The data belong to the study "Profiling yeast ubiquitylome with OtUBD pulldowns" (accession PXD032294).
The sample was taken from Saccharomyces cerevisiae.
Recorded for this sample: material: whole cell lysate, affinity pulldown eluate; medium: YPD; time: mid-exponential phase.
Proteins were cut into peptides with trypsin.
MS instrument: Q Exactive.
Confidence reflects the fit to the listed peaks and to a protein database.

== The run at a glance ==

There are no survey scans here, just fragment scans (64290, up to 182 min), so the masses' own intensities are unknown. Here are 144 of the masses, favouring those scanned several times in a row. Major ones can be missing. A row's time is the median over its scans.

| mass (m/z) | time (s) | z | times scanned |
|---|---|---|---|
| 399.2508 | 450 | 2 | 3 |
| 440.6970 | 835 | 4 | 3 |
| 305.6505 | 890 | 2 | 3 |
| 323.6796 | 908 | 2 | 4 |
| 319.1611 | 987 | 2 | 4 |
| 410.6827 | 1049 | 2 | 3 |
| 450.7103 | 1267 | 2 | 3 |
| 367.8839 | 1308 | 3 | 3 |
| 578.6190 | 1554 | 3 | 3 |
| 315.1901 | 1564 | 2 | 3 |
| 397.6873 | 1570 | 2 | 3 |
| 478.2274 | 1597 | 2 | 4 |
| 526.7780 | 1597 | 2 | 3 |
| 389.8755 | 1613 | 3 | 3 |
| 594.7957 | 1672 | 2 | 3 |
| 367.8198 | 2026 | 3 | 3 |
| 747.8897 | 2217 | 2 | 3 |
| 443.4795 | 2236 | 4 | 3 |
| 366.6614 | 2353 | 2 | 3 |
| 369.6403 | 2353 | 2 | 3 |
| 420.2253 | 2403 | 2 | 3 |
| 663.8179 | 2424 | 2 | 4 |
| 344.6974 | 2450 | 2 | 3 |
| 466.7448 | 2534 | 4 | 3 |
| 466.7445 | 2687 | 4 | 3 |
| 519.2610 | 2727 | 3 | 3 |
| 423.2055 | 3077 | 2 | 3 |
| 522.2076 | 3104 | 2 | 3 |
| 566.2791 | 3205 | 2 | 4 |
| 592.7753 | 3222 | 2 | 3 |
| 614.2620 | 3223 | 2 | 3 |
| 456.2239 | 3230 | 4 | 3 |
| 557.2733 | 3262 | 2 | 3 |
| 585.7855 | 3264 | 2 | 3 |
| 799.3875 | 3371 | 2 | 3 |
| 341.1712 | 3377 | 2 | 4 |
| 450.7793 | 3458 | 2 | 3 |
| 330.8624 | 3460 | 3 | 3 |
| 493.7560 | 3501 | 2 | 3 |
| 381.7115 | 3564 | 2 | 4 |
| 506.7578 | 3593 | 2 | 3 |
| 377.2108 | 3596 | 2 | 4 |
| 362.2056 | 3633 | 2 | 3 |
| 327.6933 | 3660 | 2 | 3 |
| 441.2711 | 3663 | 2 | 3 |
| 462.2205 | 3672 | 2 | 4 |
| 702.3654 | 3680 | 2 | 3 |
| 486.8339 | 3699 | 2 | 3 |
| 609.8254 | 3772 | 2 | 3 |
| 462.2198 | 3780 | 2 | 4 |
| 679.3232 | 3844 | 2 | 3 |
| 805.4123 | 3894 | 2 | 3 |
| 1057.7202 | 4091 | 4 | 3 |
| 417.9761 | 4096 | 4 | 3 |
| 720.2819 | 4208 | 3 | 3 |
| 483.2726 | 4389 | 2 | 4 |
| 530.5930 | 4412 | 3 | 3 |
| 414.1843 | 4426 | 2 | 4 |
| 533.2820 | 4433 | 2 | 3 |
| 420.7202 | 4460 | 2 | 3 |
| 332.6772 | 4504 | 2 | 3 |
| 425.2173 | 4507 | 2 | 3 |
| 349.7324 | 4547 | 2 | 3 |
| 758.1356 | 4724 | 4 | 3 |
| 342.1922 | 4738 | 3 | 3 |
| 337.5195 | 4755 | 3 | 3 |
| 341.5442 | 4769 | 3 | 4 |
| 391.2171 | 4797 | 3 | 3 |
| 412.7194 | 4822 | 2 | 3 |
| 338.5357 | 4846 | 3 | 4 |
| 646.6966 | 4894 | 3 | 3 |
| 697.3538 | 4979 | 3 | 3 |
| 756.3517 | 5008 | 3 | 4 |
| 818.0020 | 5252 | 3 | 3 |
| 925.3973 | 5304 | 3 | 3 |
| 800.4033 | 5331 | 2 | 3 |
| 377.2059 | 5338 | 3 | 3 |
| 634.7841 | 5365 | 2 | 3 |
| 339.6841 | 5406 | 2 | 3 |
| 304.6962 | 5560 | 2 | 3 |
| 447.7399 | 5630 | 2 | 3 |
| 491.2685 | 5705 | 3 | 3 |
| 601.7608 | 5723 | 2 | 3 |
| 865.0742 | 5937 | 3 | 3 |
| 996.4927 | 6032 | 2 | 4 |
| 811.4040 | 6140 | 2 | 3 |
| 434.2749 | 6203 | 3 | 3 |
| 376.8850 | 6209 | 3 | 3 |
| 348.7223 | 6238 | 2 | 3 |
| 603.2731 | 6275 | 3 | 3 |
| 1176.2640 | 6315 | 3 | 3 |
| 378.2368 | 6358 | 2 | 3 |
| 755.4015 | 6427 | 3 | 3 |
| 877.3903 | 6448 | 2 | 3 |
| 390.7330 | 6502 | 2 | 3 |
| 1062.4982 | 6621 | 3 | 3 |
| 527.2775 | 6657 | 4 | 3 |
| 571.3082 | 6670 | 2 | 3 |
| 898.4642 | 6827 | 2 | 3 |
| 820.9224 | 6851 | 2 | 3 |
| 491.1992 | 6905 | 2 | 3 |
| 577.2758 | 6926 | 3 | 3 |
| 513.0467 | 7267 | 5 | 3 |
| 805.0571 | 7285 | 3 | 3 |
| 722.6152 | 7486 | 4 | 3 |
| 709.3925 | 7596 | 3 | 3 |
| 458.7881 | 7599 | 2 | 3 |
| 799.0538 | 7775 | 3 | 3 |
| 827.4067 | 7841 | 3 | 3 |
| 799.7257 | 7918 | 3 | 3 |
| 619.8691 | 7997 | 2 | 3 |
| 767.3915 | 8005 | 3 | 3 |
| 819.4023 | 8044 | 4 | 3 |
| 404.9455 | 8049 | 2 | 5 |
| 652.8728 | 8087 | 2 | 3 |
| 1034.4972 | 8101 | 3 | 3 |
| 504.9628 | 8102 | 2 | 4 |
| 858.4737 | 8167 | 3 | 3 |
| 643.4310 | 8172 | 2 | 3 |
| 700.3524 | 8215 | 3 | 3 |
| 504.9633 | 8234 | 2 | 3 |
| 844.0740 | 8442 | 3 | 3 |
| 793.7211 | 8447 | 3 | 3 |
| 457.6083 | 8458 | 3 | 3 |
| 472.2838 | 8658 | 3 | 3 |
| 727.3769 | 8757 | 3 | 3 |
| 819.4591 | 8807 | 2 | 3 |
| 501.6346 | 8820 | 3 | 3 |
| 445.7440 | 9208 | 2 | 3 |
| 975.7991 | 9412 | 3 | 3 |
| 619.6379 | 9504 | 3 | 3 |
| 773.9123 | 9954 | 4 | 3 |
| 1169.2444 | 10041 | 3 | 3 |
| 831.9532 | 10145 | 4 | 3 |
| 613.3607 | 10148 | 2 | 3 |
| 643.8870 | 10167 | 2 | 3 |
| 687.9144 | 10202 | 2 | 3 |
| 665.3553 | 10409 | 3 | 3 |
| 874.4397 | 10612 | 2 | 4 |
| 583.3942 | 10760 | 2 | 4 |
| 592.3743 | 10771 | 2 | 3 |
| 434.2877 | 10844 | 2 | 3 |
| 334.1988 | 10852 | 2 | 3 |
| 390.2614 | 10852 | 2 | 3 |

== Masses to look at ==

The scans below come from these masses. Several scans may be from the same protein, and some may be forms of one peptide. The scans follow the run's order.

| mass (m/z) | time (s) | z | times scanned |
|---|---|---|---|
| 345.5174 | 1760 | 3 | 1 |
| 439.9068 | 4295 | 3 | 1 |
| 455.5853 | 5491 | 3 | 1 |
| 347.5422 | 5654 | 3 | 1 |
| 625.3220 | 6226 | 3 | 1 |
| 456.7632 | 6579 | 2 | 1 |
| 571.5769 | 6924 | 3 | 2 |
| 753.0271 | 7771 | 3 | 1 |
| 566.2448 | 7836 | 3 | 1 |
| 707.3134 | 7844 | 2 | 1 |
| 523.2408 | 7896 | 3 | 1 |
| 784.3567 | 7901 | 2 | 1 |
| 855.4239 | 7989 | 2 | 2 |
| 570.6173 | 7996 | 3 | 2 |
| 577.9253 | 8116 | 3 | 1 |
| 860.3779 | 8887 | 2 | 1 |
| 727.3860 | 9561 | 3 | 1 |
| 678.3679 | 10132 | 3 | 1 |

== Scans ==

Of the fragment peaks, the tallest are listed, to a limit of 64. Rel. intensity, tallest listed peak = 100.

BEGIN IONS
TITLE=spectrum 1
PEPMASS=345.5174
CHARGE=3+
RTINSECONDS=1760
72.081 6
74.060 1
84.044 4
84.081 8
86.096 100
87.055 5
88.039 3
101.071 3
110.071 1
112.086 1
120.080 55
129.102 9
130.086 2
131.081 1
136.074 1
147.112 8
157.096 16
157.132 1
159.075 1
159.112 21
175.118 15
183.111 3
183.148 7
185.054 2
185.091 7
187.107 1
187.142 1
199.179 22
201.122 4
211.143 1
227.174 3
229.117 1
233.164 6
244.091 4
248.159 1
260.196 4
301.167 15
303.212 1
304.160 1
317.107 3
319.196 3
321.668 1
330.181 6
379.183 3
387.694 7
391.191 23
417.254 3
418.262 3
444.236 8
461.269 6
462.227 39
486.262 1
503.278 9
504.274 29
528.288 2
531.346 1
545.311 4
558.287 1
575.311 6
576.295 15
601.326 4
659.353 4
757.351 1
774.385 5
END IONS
Labelled peaks: y1 = 175.118 | y2 = 303.212 | y3 = 417.254 | y4 = 545.311 | y5 = 659.353 | y5²⁺ = 330.181 | y6 = 774.385 | y6²⁺ = 387.694 | y7²⁺ = 444.236 | y4-NH3 = 528.288 | y5-NH3²⁺ = 321.668 | y6-NH3 = 757.351 | y6-NH3²⁺ = 379.183 | a2 = 233.164 | internal-LD-CO = 201.122 | internal-LD = 229.117 | imm Q-NH3 = 84.044 | imm K-NH3 = 84.081 | imm L/I = 86.096 | imm N = 87.055 | imm D = 88.039 | imm Q = 101.071 | imm R-NH3 = 112.086 | imm F = 120.080
Putative peptide: FLDNQNKR (high)

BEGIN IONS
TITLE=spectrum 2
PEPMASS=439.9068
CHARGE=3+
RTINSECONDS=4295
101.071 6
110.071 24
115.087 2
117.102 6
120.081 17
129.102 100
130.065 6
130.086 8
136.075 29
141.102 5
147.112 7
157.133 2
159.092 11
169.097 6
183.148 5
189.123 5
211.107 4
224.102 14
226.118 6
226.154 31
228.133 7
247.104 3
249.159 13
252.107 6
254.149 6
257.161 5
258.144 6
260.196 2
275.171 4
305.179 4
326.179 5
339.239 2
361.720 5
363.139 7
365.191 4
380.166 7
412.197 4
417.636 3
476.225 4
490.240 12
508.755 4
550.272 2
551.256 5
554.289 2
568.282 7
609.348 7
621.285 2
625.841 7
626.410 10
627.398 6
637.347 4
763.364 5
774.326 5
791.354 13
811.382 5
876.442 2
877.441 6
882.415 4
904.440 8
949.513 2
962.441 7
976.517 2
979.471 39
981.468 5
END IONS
Labelled peaks: y2 = 189.123 | y3 = 326.179 | y5 = 568.282 | y7 = 811.382 | y8 = 882.415 | y9 = 979.471 | y9²⁺ = 490.240 | y10²⁺ = 554.289 | b3 = 339.239 | y5-NH3 = 551.256 | y9-NH3 = 962.441 | a2 = 183.148 | internal-PAG = 226.118 | internal-NHI = 365.191 | internal-QNH = 380.166 | internal-PAGW = 412.197 | internal-PKPAGW = 637.347 | imm Q = 101.071 | imm H = 110.071 | imm W = 159.092
Putative peptide: LPKPAGWQNHIG (high)

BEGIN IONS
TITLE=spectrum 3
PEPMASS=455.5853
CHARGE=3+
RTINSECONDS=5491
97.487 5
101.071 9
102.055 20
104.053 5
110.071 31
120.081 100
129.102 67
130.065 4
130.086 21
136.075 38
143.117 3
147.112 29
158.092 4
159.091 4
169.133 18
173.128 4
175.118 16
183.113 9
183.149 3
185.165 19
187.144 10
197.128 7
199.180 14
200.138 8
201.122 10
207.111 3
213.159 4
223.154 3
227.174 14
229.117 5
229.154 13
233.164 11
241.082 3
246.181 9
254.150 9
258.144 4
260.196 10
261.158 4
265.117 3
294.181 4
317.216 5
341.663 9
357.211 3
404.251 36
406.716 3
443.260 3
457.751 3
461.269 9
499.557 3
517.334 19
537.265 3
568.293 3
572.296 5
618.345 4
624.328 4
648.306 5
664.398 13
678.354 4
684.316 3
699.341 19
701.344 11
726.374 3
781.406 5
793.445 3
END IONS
Labelled peaks: y1 = 147.112 | y2 = 246.181 | y3 = 317.216 | y4 = 404.251 | y5 = 517.334 | y6 = 664.398 | y7 = 793.445 | b3 = 357.211 | b5 = 572.296 | b6 = 701.344 | y1-H2O = 129.102 | y1-NH3 = 130.086 | y2-NH3 = 229.154 | b6-NH3 = 684.316 | internal-SAV = 258.144 | imm Q = 101.071 | imm E = 102.055 | imm F = 120.081
Putative peptide: KIDSQEFLSAVK (high)

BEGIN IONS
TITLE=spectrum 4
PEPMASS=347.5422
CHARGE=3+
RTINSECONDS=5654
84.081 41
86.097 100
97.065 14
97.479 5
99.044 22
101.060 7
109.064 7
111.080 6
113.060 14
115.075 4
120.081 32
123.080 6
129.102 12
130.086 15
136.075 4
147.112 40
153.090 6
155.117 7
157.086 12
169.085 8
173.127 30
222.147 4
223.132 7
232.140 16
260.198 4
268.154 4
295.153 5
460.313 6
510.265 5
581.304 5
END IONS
Labelled peaks: y1 = 147.112 | y2 = 260.198 | y4 = 460.313 | b4 = 510.265 | b5 = 581.304 | y1-H2O = 129.102 | y1-NH3 = 130.086 | y4-NH3²⁺ = 222.147 | imm K-NH3 = 84.081 | imm L/I = 86.097 | imm F = 120.081 | imm Y = 136.075
Putative peptide: KYAFAISIK (high)

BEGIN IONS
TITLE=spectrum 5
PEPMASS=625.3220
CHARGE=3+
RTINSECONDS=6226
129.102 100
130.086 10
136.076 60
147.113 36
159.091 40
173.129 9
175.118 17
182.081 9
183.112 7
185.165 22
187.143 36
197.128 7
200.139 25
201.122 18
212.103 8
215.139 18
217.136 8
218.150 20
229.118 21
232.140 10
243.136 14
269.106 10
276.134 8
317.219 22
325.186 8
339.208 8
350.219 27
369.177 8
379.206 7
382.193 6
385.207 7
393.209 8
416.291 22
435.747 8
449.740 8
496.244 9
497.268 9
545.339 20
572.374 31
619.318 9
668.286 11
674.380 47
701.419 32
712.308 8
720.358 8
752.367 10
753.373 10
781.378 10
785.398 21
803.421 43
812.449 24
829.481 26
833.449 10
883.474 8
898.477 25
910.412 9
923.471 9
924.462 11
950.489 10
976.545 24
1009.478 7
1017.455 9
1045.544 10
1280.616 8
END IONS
Labelled peaks: y1 = 147.113 | y3 = 416.291 | y4 = 545.339 | y5 = 674.380 | y6 = 803.421 | y7 = 950.489 | y10 = 1280.616 | b3 = 350.219 | b8 = 924.462 | y1-H2O = 129.102 | y1-NH3 = 130.086 | y3-NH3²⁺ = 200.139 | y6-H2O²⁺ = 393.209 | a2 = 185.165 | p-H2O³⁺ = 619.318
Putative peptide: VLHMLSENFEEEIRK (high)

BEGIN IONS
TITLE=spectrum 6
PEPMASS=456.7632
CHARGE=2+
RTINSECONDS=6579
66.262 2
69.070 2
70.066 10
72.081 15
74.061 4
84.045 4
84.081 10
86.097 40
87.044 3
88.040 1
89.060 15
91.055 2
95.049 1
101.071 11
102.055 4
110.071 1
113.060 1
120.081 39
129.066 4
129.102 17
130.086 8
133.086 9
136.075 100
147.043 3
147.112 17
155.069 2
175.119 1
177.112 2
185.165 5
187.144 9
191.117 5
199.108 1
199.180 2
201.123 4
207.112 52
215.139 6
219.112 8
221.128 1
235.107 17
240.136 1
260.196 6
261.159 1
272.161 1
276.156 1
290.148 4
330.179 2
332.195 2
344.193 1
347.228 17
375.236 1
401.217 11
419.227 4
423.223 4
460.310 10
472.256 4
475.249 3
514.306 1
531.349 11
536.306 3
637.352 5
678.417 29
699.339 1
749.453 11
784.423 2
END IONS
Relative to scan 4, this peptide measures about 128.09 Da lighter. The peaks in common include scan 4's y1, y2 and y4.
Labelled peaks: y1 = 147.112 | y2 = 260.196 | y3 = 347.228 | y4 = 460.310 | y5 = 531.349 | y6 = 678.417 | y7 = 749.453 | b2 = 235.107 | y1-H2O = 129.102 | y1-NH3 = 130.086 | a2 = 207.112 | internal-AF-CO = 191.117 | internal-IS = 201.123 | internal-AF = 219.112 | internal-AIS = 272.161 | internal-AFA = 290.148 | internal-FAI = 332.195 | internal-FAIS = 419.227 | imm K-NH3 = 84.081 | imm L/I = 86.097 | imm F = 120.081 | imm Y = 136.075
Putative peptide: YAFAISIK (high)

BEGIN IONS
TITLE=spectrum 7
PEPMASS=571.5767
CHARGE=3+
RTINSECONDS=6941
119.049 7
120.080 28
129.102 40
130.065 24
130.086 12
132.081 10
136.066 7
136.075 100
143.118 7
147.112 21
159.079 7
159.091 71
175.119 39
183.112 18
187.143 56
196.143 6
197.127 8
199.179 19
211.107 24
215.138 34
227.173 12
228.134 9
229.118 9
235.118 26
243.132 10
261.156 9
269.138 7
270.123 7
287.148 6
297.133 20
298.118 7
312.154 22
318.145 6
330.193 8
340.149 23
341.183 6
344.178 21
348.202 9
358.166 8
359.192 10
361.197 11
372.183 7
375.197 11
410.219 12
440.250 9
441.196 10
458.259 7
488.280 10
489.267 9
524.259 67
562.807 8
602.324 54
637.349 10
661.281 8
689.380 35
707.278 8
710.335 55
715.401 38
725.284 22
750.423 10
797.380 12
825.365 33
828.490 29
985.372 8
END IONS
Labelled peaks: y1 = 175.119 | y2 = 361.197 | y3 = 524.259 | y4 = 710.335 | y5 = 825.365 | b2 = 235.118 | b3 = 348.202 | b6 = 725.284 | b3-H2O = 330.193 | b6-H2O = 707.278 | b8-H2O = 985.372 | imm Y = 136.075 | imm W = 159.091
Putative peptide: HPLM(ox)DDYDWYWR (high)

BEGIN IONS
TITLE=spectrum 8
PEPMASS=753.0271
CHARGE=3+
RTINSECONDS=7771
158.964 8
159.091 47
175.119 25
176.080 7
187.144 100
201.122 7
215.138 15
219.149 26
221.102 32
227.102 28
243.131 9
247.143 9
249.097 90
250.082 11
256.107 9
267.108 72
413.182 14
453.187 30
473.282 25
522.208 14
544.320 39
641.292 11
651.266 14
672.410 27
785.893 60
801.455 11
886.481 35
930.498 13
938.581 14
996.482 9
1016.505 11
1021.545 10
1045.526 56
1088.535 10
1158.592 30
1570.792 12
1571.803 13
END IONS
Labelled peaks: y1 = 175.119 | y4 = 473.282 | y5 = 544.320 | y6 = 672.410 | y7 = 801.455 | y8 = 930.498 | y9 = 1045.526 | y13 = 1570.792 | y13²⁺ = 785.893 | b2 = 267.108 | b3 = 453.187 | b2-H2O = 249.097 | b4-H2O = 522.208 | internal-PE = 227.102 | internal-PEW = 413.182 | internal-PEWID = 641.292 | imm W = 159.091 | y13+i = 1571.803
Putative peptide: EHWSFPEWIDEEKAAQVR (high)

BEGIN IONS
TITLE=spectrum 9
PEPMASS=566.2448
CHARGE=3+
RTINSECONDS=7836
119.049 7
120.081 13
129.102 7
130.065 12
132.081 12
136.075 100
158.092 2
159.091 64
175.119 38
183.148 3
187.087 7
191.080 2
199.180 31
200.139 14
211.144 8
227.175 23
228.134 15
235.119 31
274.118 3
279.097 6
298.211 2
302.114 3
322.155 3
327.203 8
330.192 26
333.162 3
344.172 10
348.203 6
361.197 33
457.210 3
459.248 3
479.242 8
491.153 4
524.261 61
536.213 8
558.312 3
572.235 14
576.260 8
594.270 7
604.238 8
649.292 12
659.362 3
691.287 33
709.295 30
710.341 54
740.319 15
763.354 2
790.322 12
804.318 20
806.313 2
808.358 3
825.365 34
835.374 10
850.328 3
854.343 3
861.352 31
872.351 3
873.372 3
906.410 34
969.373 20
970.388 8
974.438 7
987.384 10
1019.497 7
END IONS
Against scan 7, the neutral mass is about 16.00 Da lighter. Shared peaks include scan 7's b2, b3, y1, y2, y3, y4 and y5. Shifted by that mass: that scan's b6 to 709.295.
Labelled peaks: y1 = 175.119 | y2 = 361.197 | y3 = 524.261 | y4 = 710.341 | y5 = 825.365 | b2 = 235.119 | b3 = 348.203 | b4 = 479.242 | b5 = 594.270 | b6 = 709.295 | b7 = 872.351 | b8 = 987.384 | y1-NH3 = 158.092 | y2-NH3 = 344.172 | b3-H2O = 330.192 | b5-H2O = 576.260 | b6-H2O = 691.287 | b7-H2O = 854.343 | b8-H2O = 969.373 | internal-PL-CO = 183.148 | internal-PL = 211.144 | internal-DW-CO = 274.118 | internal-DY = 279.097 | internal-DW = 302.114 | internal-PLMD = 457.210 | internal-PLMDD = 572.235 | imm Y = 136.075 | imm W = 159.091
Putative peptide: HPLMDDYDWYWR (high)

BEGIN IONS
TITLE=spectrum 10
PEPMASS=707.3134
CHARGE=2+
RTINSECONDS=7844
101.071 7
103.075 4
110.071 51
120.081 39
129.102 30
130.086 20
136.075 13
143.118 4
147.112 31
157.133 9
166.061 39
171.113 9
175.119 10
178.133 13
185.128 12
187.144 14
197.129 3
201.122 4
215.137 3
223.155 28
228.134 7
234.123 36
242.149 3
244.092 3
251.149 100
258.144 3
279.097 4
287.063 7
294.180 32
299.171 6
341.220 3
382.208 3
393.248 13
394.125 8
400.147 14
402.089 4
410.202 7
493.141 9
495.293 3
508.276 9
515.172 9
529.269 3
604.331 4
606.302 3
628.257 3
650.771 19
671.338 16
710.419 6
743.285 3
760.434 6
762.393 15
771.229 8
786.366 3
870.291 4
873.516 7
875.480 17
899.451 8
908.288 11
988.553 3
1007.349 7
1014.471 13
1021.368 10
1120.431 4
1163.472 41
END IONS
Labelled peaks: y1 = 147.112 | y2 = 294.180 | y3 = 393.248 | y4 = 508.276 | y5 = 671.338 | y6 = 786.366 | y7 = 899.451 | y8 = 1014.471 | y9 = 1163.472 | y10²⁺ = 650.771 | b2 = 251.149 | b3 = 400.147 | b4 = 515.172 | b5 = 628.257 | b6 = 743.285 | b8 = 1021.368 | b9 = 1120.431 | y1-H2O = 129.102 | y1-NH3 = 130.086 | a2 = 223.155 | internal-DY = 279.097 | internal-HC(mmts) = 287.063 | internal-DYD = 394.125 | internal-HC(mmts)D = 402.089 | internal-C(mmts)DID = 493.141 | imm H = 110.071 | imm F = 120.081 | imm Y = 136.075
Putative peptide: LHC(mmts)DIDYDVFK (high)

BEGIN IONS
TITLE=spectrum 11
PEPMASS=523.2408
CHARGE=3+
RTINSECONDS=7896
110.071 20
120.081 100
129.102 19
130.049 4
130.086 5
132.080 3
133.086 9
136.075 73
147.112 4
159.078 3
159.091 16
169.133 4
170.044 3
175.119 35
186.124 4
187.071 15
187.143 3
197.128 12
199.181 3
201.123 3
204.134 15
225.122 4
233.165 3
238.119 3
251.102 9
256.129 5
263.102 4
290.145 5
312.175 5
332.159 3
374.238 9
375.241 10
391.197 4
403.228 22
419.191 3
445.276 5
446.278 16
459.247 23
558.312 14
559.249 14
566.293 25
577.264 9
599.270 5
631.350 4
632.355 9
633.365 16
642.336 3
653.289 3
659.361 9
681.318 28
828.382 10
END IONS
Labelled peaks: y1 = 175.119 | y2 = 290.145 | y3 = 403.228 | y4 = 566.293 | y5 = 681.318 | y6 = 828.382 | b3 = 256.129 | b4 = 419.191 | b6 = 577.264 | y5-H2O²⁺ = 332.159 | b3-H2O = 238.119 | b6-H2O = 559.249 | a4 = 391.197 | internal-SA = 159.078 | internal-YS = 251.102 | internal-FD = 263.102 | internal-PAYSAY = 653.289 | imm F = 120.081 | imm Y = 136.075
Putative peptide: SPAYSAYFDYLDR (high)

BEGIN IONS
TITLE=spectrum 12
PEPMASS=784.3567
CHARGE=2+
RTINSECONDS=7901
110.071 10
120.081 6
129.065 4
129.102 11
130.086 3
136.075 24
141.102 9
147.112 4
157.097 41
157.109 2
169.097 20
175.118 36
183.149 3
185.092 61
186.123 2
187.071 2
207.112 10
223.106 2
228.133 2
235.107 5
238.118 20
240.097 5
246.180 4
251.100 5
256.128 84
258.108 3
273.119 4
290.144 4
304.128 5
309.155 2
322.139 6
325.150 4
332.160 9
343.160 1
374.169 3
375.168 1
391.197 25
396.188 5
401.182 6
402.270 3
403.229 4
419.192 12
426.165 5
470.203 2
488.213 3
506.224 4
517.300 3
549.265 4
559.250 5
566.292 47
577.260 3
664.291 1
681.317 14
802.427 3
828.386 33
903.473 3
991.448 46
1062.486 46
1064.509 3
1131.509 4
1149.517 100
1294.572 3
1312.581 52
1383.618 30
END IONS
The same neutral mass as scan 11, in a different charge state and at about the same time. The peaks in common include that scan's b4, b6, y1, y2, y3, y4, y5 and y6.
Labelled peaks: y1 = 175.118 | y2 = 290.144 | y3 = 403.229 | y4 = 566.292 | y5 = 681.317 | y6 = 828.386 | y7 = 991.448 | y8 = 1062.486 | y9 = 1149.517 | y10 = 1312.581 | y11 = 1383.618 | b2 = 185.092 | b3 = 256.128 | b4 = 419.192 | b5 = 506.224 | b6 = 577.260 | y1-H2O = 157.109 | y2-NH3 = 273.119 | y4-NH3 = 549.265 | y5-NH3 = 664.291 | y9-H2O = 1131.509 | y10-H2O = 1294.572 | b3-H2O = 238.118 | b4-H2O = 401.182 | b5-H2O = 488.213 | b6-H2O = 559.250 | a2 = 157.097 | a3 = 228.133 | a4 = 391.197 | internal-PA-CO = 141.102 | internal-PA = 169.097 | internal-AY-CO = 207.112 | internal-YS-CO = 223.106 | internal-AY = 235.107 | internal-YS = 251.100 | internal-AYS-H2O = 304.128 | internal-AYS = 322.139 | internal-PAY = 332.160 | internal-YFD = 426.165 | imm F = 120.081 | imm Y = 136.075
Putative peptide: SPAYSAYFDYLDR (high)

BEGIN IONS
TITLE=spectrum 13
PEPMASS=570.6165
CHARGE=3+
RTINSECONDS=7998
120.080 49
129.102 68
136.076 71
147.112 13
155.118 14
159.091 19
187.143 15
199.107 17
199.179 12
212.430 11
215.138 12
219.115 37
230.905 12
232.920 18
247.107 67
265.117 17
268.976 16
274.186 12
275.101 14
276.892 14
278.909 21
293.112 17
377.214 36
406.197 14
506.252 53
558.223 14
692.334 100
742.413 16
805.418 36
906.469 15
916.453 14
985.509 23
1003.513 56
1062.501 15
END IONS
Labelled peaks: y3 = 377.214 | y4 = 506.252 | y5 = 692.334 | y6 = 805.418 | y7 = 906.469 | y8 = 1003.513 | b2 = 293.112 | y8-H2O = 985.509 | b2-H2O = 275.101 | a2 = 265.117 | internal-TI-CO = 187.143 | internal-PT = 199.107 | internal-TI = 215.138 | imm Y = 136.076 | imm W = 159.091
Putative peptide: EYEATIPTLWETTR (high)

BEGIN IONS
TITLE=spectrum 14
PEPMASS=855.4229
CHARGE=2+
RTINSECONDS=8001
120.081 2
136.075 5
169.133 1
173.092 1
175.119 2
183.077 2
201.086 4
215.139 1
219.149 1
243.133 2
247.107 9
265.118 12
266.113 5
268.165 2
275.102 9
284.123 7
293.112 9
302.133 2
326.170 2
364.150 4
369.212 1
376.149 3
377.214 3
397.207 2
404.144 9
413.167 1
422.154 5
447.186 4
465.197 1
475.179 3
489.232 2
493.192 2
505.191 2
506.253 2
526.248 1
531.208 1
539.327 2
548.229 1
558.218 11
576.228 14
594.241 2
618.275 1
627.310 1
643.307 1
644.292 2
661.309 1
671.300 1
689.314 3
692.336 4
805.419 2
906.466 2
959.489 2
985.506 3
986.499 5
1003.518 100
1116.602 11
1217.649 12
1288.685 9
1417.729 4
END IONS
Same neutral mass as scan 13, at another charge and at about the same time. Recurring here: that scan's b2, y3, y4, y5, y6, y7 and y8.
Labelled peaks: y1 = 175.119 | y3 = 377.214 | y4 = 506.253 | y5 = 692.336 | y6 = 805.419 | y7 = 906.466 | y8 = 1003.518 | y9 = 1116.602 | y10 = 1217.649 | y11 = 1288.685 | y12 = 1417.729 | b2 = 293.112 | b3 = 422.154 | b4 = 493.192 | b5 = 594.241 | y4-NH3 = 489.232 | y8-H2O = 985.506 | y8-NH3 = 986.499 | b2-H2O = 275.102 | b3-H2O = 404.144 | b4-H2O = 475.179 | b5-H2O = 576.228 | b6-H2O = 689.314 | a2 = 265.118 | a4 = 465.197 | internal-AT = 173.092 | internal-EA-H2O = 183.077 | internal-EA = 201.086 | internal-TI = 215.139 | internal-EAT-H2O = 284.123 | internal-EAT = 302.133 | internal-YEA = 364.150 | internal-PTLWE = 627.310 | imm Y = 136.075
Putative peptide: EYEATIPTLWETTR (high)

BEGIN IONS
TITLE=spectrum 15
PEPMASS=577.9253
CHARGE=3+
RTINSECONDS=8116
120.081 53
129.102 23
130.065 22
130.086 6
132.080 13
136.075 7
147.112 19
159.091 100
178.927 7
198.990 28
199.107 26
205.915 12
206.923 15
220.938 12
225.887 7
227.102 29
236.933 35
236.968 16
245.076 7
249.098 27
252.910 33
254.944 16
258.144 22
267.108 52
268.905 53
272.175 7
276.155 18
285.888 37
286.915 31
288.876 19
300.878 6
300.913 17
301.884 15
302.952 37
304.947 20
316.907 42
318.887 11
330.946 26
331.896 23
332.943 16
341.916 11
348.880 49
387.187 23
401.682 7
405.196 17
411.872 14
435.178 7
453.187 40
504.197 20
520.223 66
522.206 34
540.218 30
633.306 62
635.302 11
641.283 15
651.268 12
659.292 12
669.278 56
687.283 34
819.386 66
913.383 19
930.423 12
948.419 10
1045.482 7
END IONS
Compared with scan 8, this peptide measures about 525.31 Da lighter. Recurring here: scan 8's b2 and b3. Shifted by that mass: that scan's y7 to 276.155 (y2 here), y8 to 405.196 (y3 here), y9 to 520.223 (y4 here), y13 to 1045.482 (y8 here).
Labelled peaks: y1 = 147.112 | y2 = 276.155 | y3 = 405.196 | y4 = 520.223 | y5 = 633.306 | y6 = 819.386 | y7 = 948.419 | y8 = 1045.482 | b2 = 267.108 | b3 = 453.187 | b4 = 540.218 | b5 = 687.283 | b7 = 913.383 | y1-H2O = 129.102 | y1-NH3 = 130.086 | y2-H2O = 258.144 | y3-H2O = 387.187 | y6-NH3²⁺ = 401.682 | y7-H2O = 930.423 | b2-H2O = 249.098 | b3-H2O = 435.178 | b4-H2O = 522.206 | b5-H2O = 669.278 | a5 = 659.292 | internal-PE-CO = 199.107 | internal-PE = 227.102 | internal-DE = 245.076 | imm F = 120.081 | imm W = 159.091
Putative peptide: EHWSFPEWIDEEK (high)

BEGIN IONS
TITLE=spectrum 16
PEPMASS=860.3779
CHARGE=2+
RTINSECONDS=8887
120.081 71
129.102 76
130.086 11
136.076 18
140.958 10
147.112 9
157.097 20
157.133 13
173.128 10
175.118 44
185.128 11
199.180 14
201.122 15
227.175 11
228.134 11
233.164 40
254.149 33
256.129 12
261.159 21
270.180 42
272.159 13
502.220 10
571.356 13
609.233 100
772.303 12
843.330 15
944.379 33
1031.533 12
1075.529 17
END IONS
Labelled peaks: y1 = 147.112 | y5 = 609.233 | y6 = 772.303 | y7 = 843.330 | y8 = 944.379 | b2 = 185.128 | b3 = 272.159 | y1-H2O = 129.102 | y1-NH3 = 130.086 | b3-H2O = 254.149 | a2 = 157.133 | imm Y = 136.076
Putative peptide: LASLEC(mmts)LTAYPESC(mmts)K (high)

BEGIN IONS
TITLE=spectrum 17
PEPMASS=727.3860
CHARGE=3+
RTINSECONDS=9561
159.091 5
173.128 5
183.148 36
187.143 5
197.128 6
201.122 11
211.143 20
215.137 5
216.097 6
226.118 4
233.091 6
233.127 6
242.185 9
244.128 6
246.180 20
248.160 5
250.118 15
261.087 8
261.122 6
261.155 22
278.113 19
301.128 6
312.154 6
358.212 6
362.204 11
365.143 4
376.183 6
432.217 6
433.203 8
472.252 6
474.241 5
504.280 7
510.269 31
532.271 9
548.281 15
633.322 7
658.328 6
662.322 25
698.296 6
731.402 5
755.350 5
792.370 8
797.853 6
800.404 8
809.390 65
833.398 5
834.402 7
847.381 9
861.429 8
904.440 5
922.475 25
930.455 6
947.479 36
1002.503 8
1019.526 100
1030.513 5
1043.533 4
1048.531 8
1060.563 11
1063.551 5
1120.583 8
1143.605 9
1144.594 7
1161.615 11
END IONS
Labelled peaks: y2 = 248.160 | y3 = 362.204 | y4 = 548.281 | y5 = 662.322 | y6 = 809.390 | y7 = 922.475 | y8 = 1019.526 | y8²⁺ = 510.269 | y9 = 1120.583 | b2 = 242.185 | b4 = 504.280 | b6 = 731.402 | b8 = 947.479 | b8²⁺ = 474.241 | b9 = 1060.563 | b10 = 1161.615 | y6-NH3 = 792.370 | y8-NH3 = 1002.503 | b4-NH3²⁺ = 244.128 | b8-NH3 = 930.455 | b9-NH3 = 1043.533 | b10-H2O = 1143.605 | b10-NH3 = 1144.594 | internal-PL-CO = 183.148 | internal-LT-CO = 187.143 | internal-LT-H2O = 197.128 | internal-PL = 211.143 | internal-LT = 215.137 | internal-NT = 216.097 | internal-NW = 301.128 | internal-PLF = 358.212 | internal-FDL = 376.183 | internal-PLFN = 472.252 | internal-PLFNW = 658.328 | imm W = 159.091
Putative peptide: IKFDLNTDLTPLFNWNTK (high)

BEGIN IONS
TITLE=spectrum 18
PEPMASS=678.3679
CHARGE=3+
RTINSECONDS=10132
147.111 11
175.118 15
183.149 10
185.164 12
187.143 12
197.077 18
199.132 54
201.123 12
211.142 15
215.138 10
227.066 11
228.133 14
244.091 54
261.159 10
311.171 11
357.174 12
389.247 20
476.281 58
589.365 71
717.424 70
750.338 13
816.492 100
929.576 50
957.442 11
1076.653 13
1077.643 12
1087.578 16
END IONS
Labelled peaks: y1 = 175.118 | y3 = 389.247 | y4 = 476.281 | y5 = 589.365 | y6 = 717.424 | y7 = 816.492 | y8 = 929.576 | y9 = 1076.653 | b2 = 244.091 | b3 = 357.174 | b9 = 957.442 | b2-NH3 = 227.066 | internal-TI-CO = 187.143 | internal-SI = 201.123 | internal-TI = 215.138 | internal-VQ = 228.133 | internal-LF = 261.159
Putative peptide: DQLDSIGDLFIVQLSTIR (high)

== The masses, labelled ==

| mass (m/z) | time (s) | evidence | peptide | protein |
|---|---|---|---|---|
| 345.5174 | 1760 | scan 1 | FLDNQNKR | TRM732 (or a close relative) |
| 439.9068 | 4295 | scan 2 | LPKPAGWQNHIG | KTR1 |
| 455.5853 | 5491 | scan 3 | KIDSQEFLSAVK | TRM732 |
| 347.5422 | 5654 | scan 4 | KYAFAISIK | KTR1 |
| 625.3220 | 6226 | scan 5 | VLHMLSENFEEEIRK | TRM732 |
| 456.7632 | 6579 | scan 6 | YAFAISIK | KTR1 |
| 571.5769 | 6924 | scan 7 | HPLM(ox)DDYDWYWR | KTR1 |
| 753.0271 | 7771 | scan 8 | EHWSFPEWIDEEKAAQVR | KTR1 |
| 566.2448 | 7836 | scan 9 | HPLMDDYDWYWR | KTR1 |
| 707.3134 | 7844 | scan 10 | LHC(mmts)DIDYDVFK | KTR1 |
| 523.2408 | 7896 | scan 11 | SPAYSAYFDYLDR | KTR1 |
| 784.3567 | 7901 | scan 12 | SPAYSAYFDYLDR | KTR1 |
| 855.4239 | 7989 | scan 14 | EYEATIPTLWETTR | KTR1 |
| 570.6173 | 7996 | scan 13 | EYEATIPTLWETTR | KTR1 |
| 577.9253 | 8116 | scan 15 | EHWSFPEWIDEEK | KTR1 |
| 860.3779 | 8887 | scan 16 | LASLEC(mmts)LTAYPESC(mmts)K | TRM732 |
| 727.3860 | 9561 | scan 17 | IKFDLNTDLTPLFNWNTK | SPC3 |
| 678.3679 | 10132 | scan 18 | DQLDSIGDLFIVQLSTIR | TRM732 |

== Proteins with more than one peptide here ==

- Scans 1, 3, 5, 16 and 18: 5 peptides of tRNA (32-2'-O)-methyltransferase regulator TRM732 (TRM732, Q03496). These scans cover residues 86-97, 462-469, 684-701, 947-961 and 1207-1221 of its 1420 residues. 1 of the peptides could also come from a close relative.
- Scans 2, 4, 6, 7, 8, 9, 10, 11, 12, 13, 14 and 15: 9 peptides of Alpha-1,2 mannosyltransferase KTR1 (KTR1, P27810). These scans cover residues 138-155, 185-196, 203-213, 221-243, 289-301 and 382-393 of its 393 residues.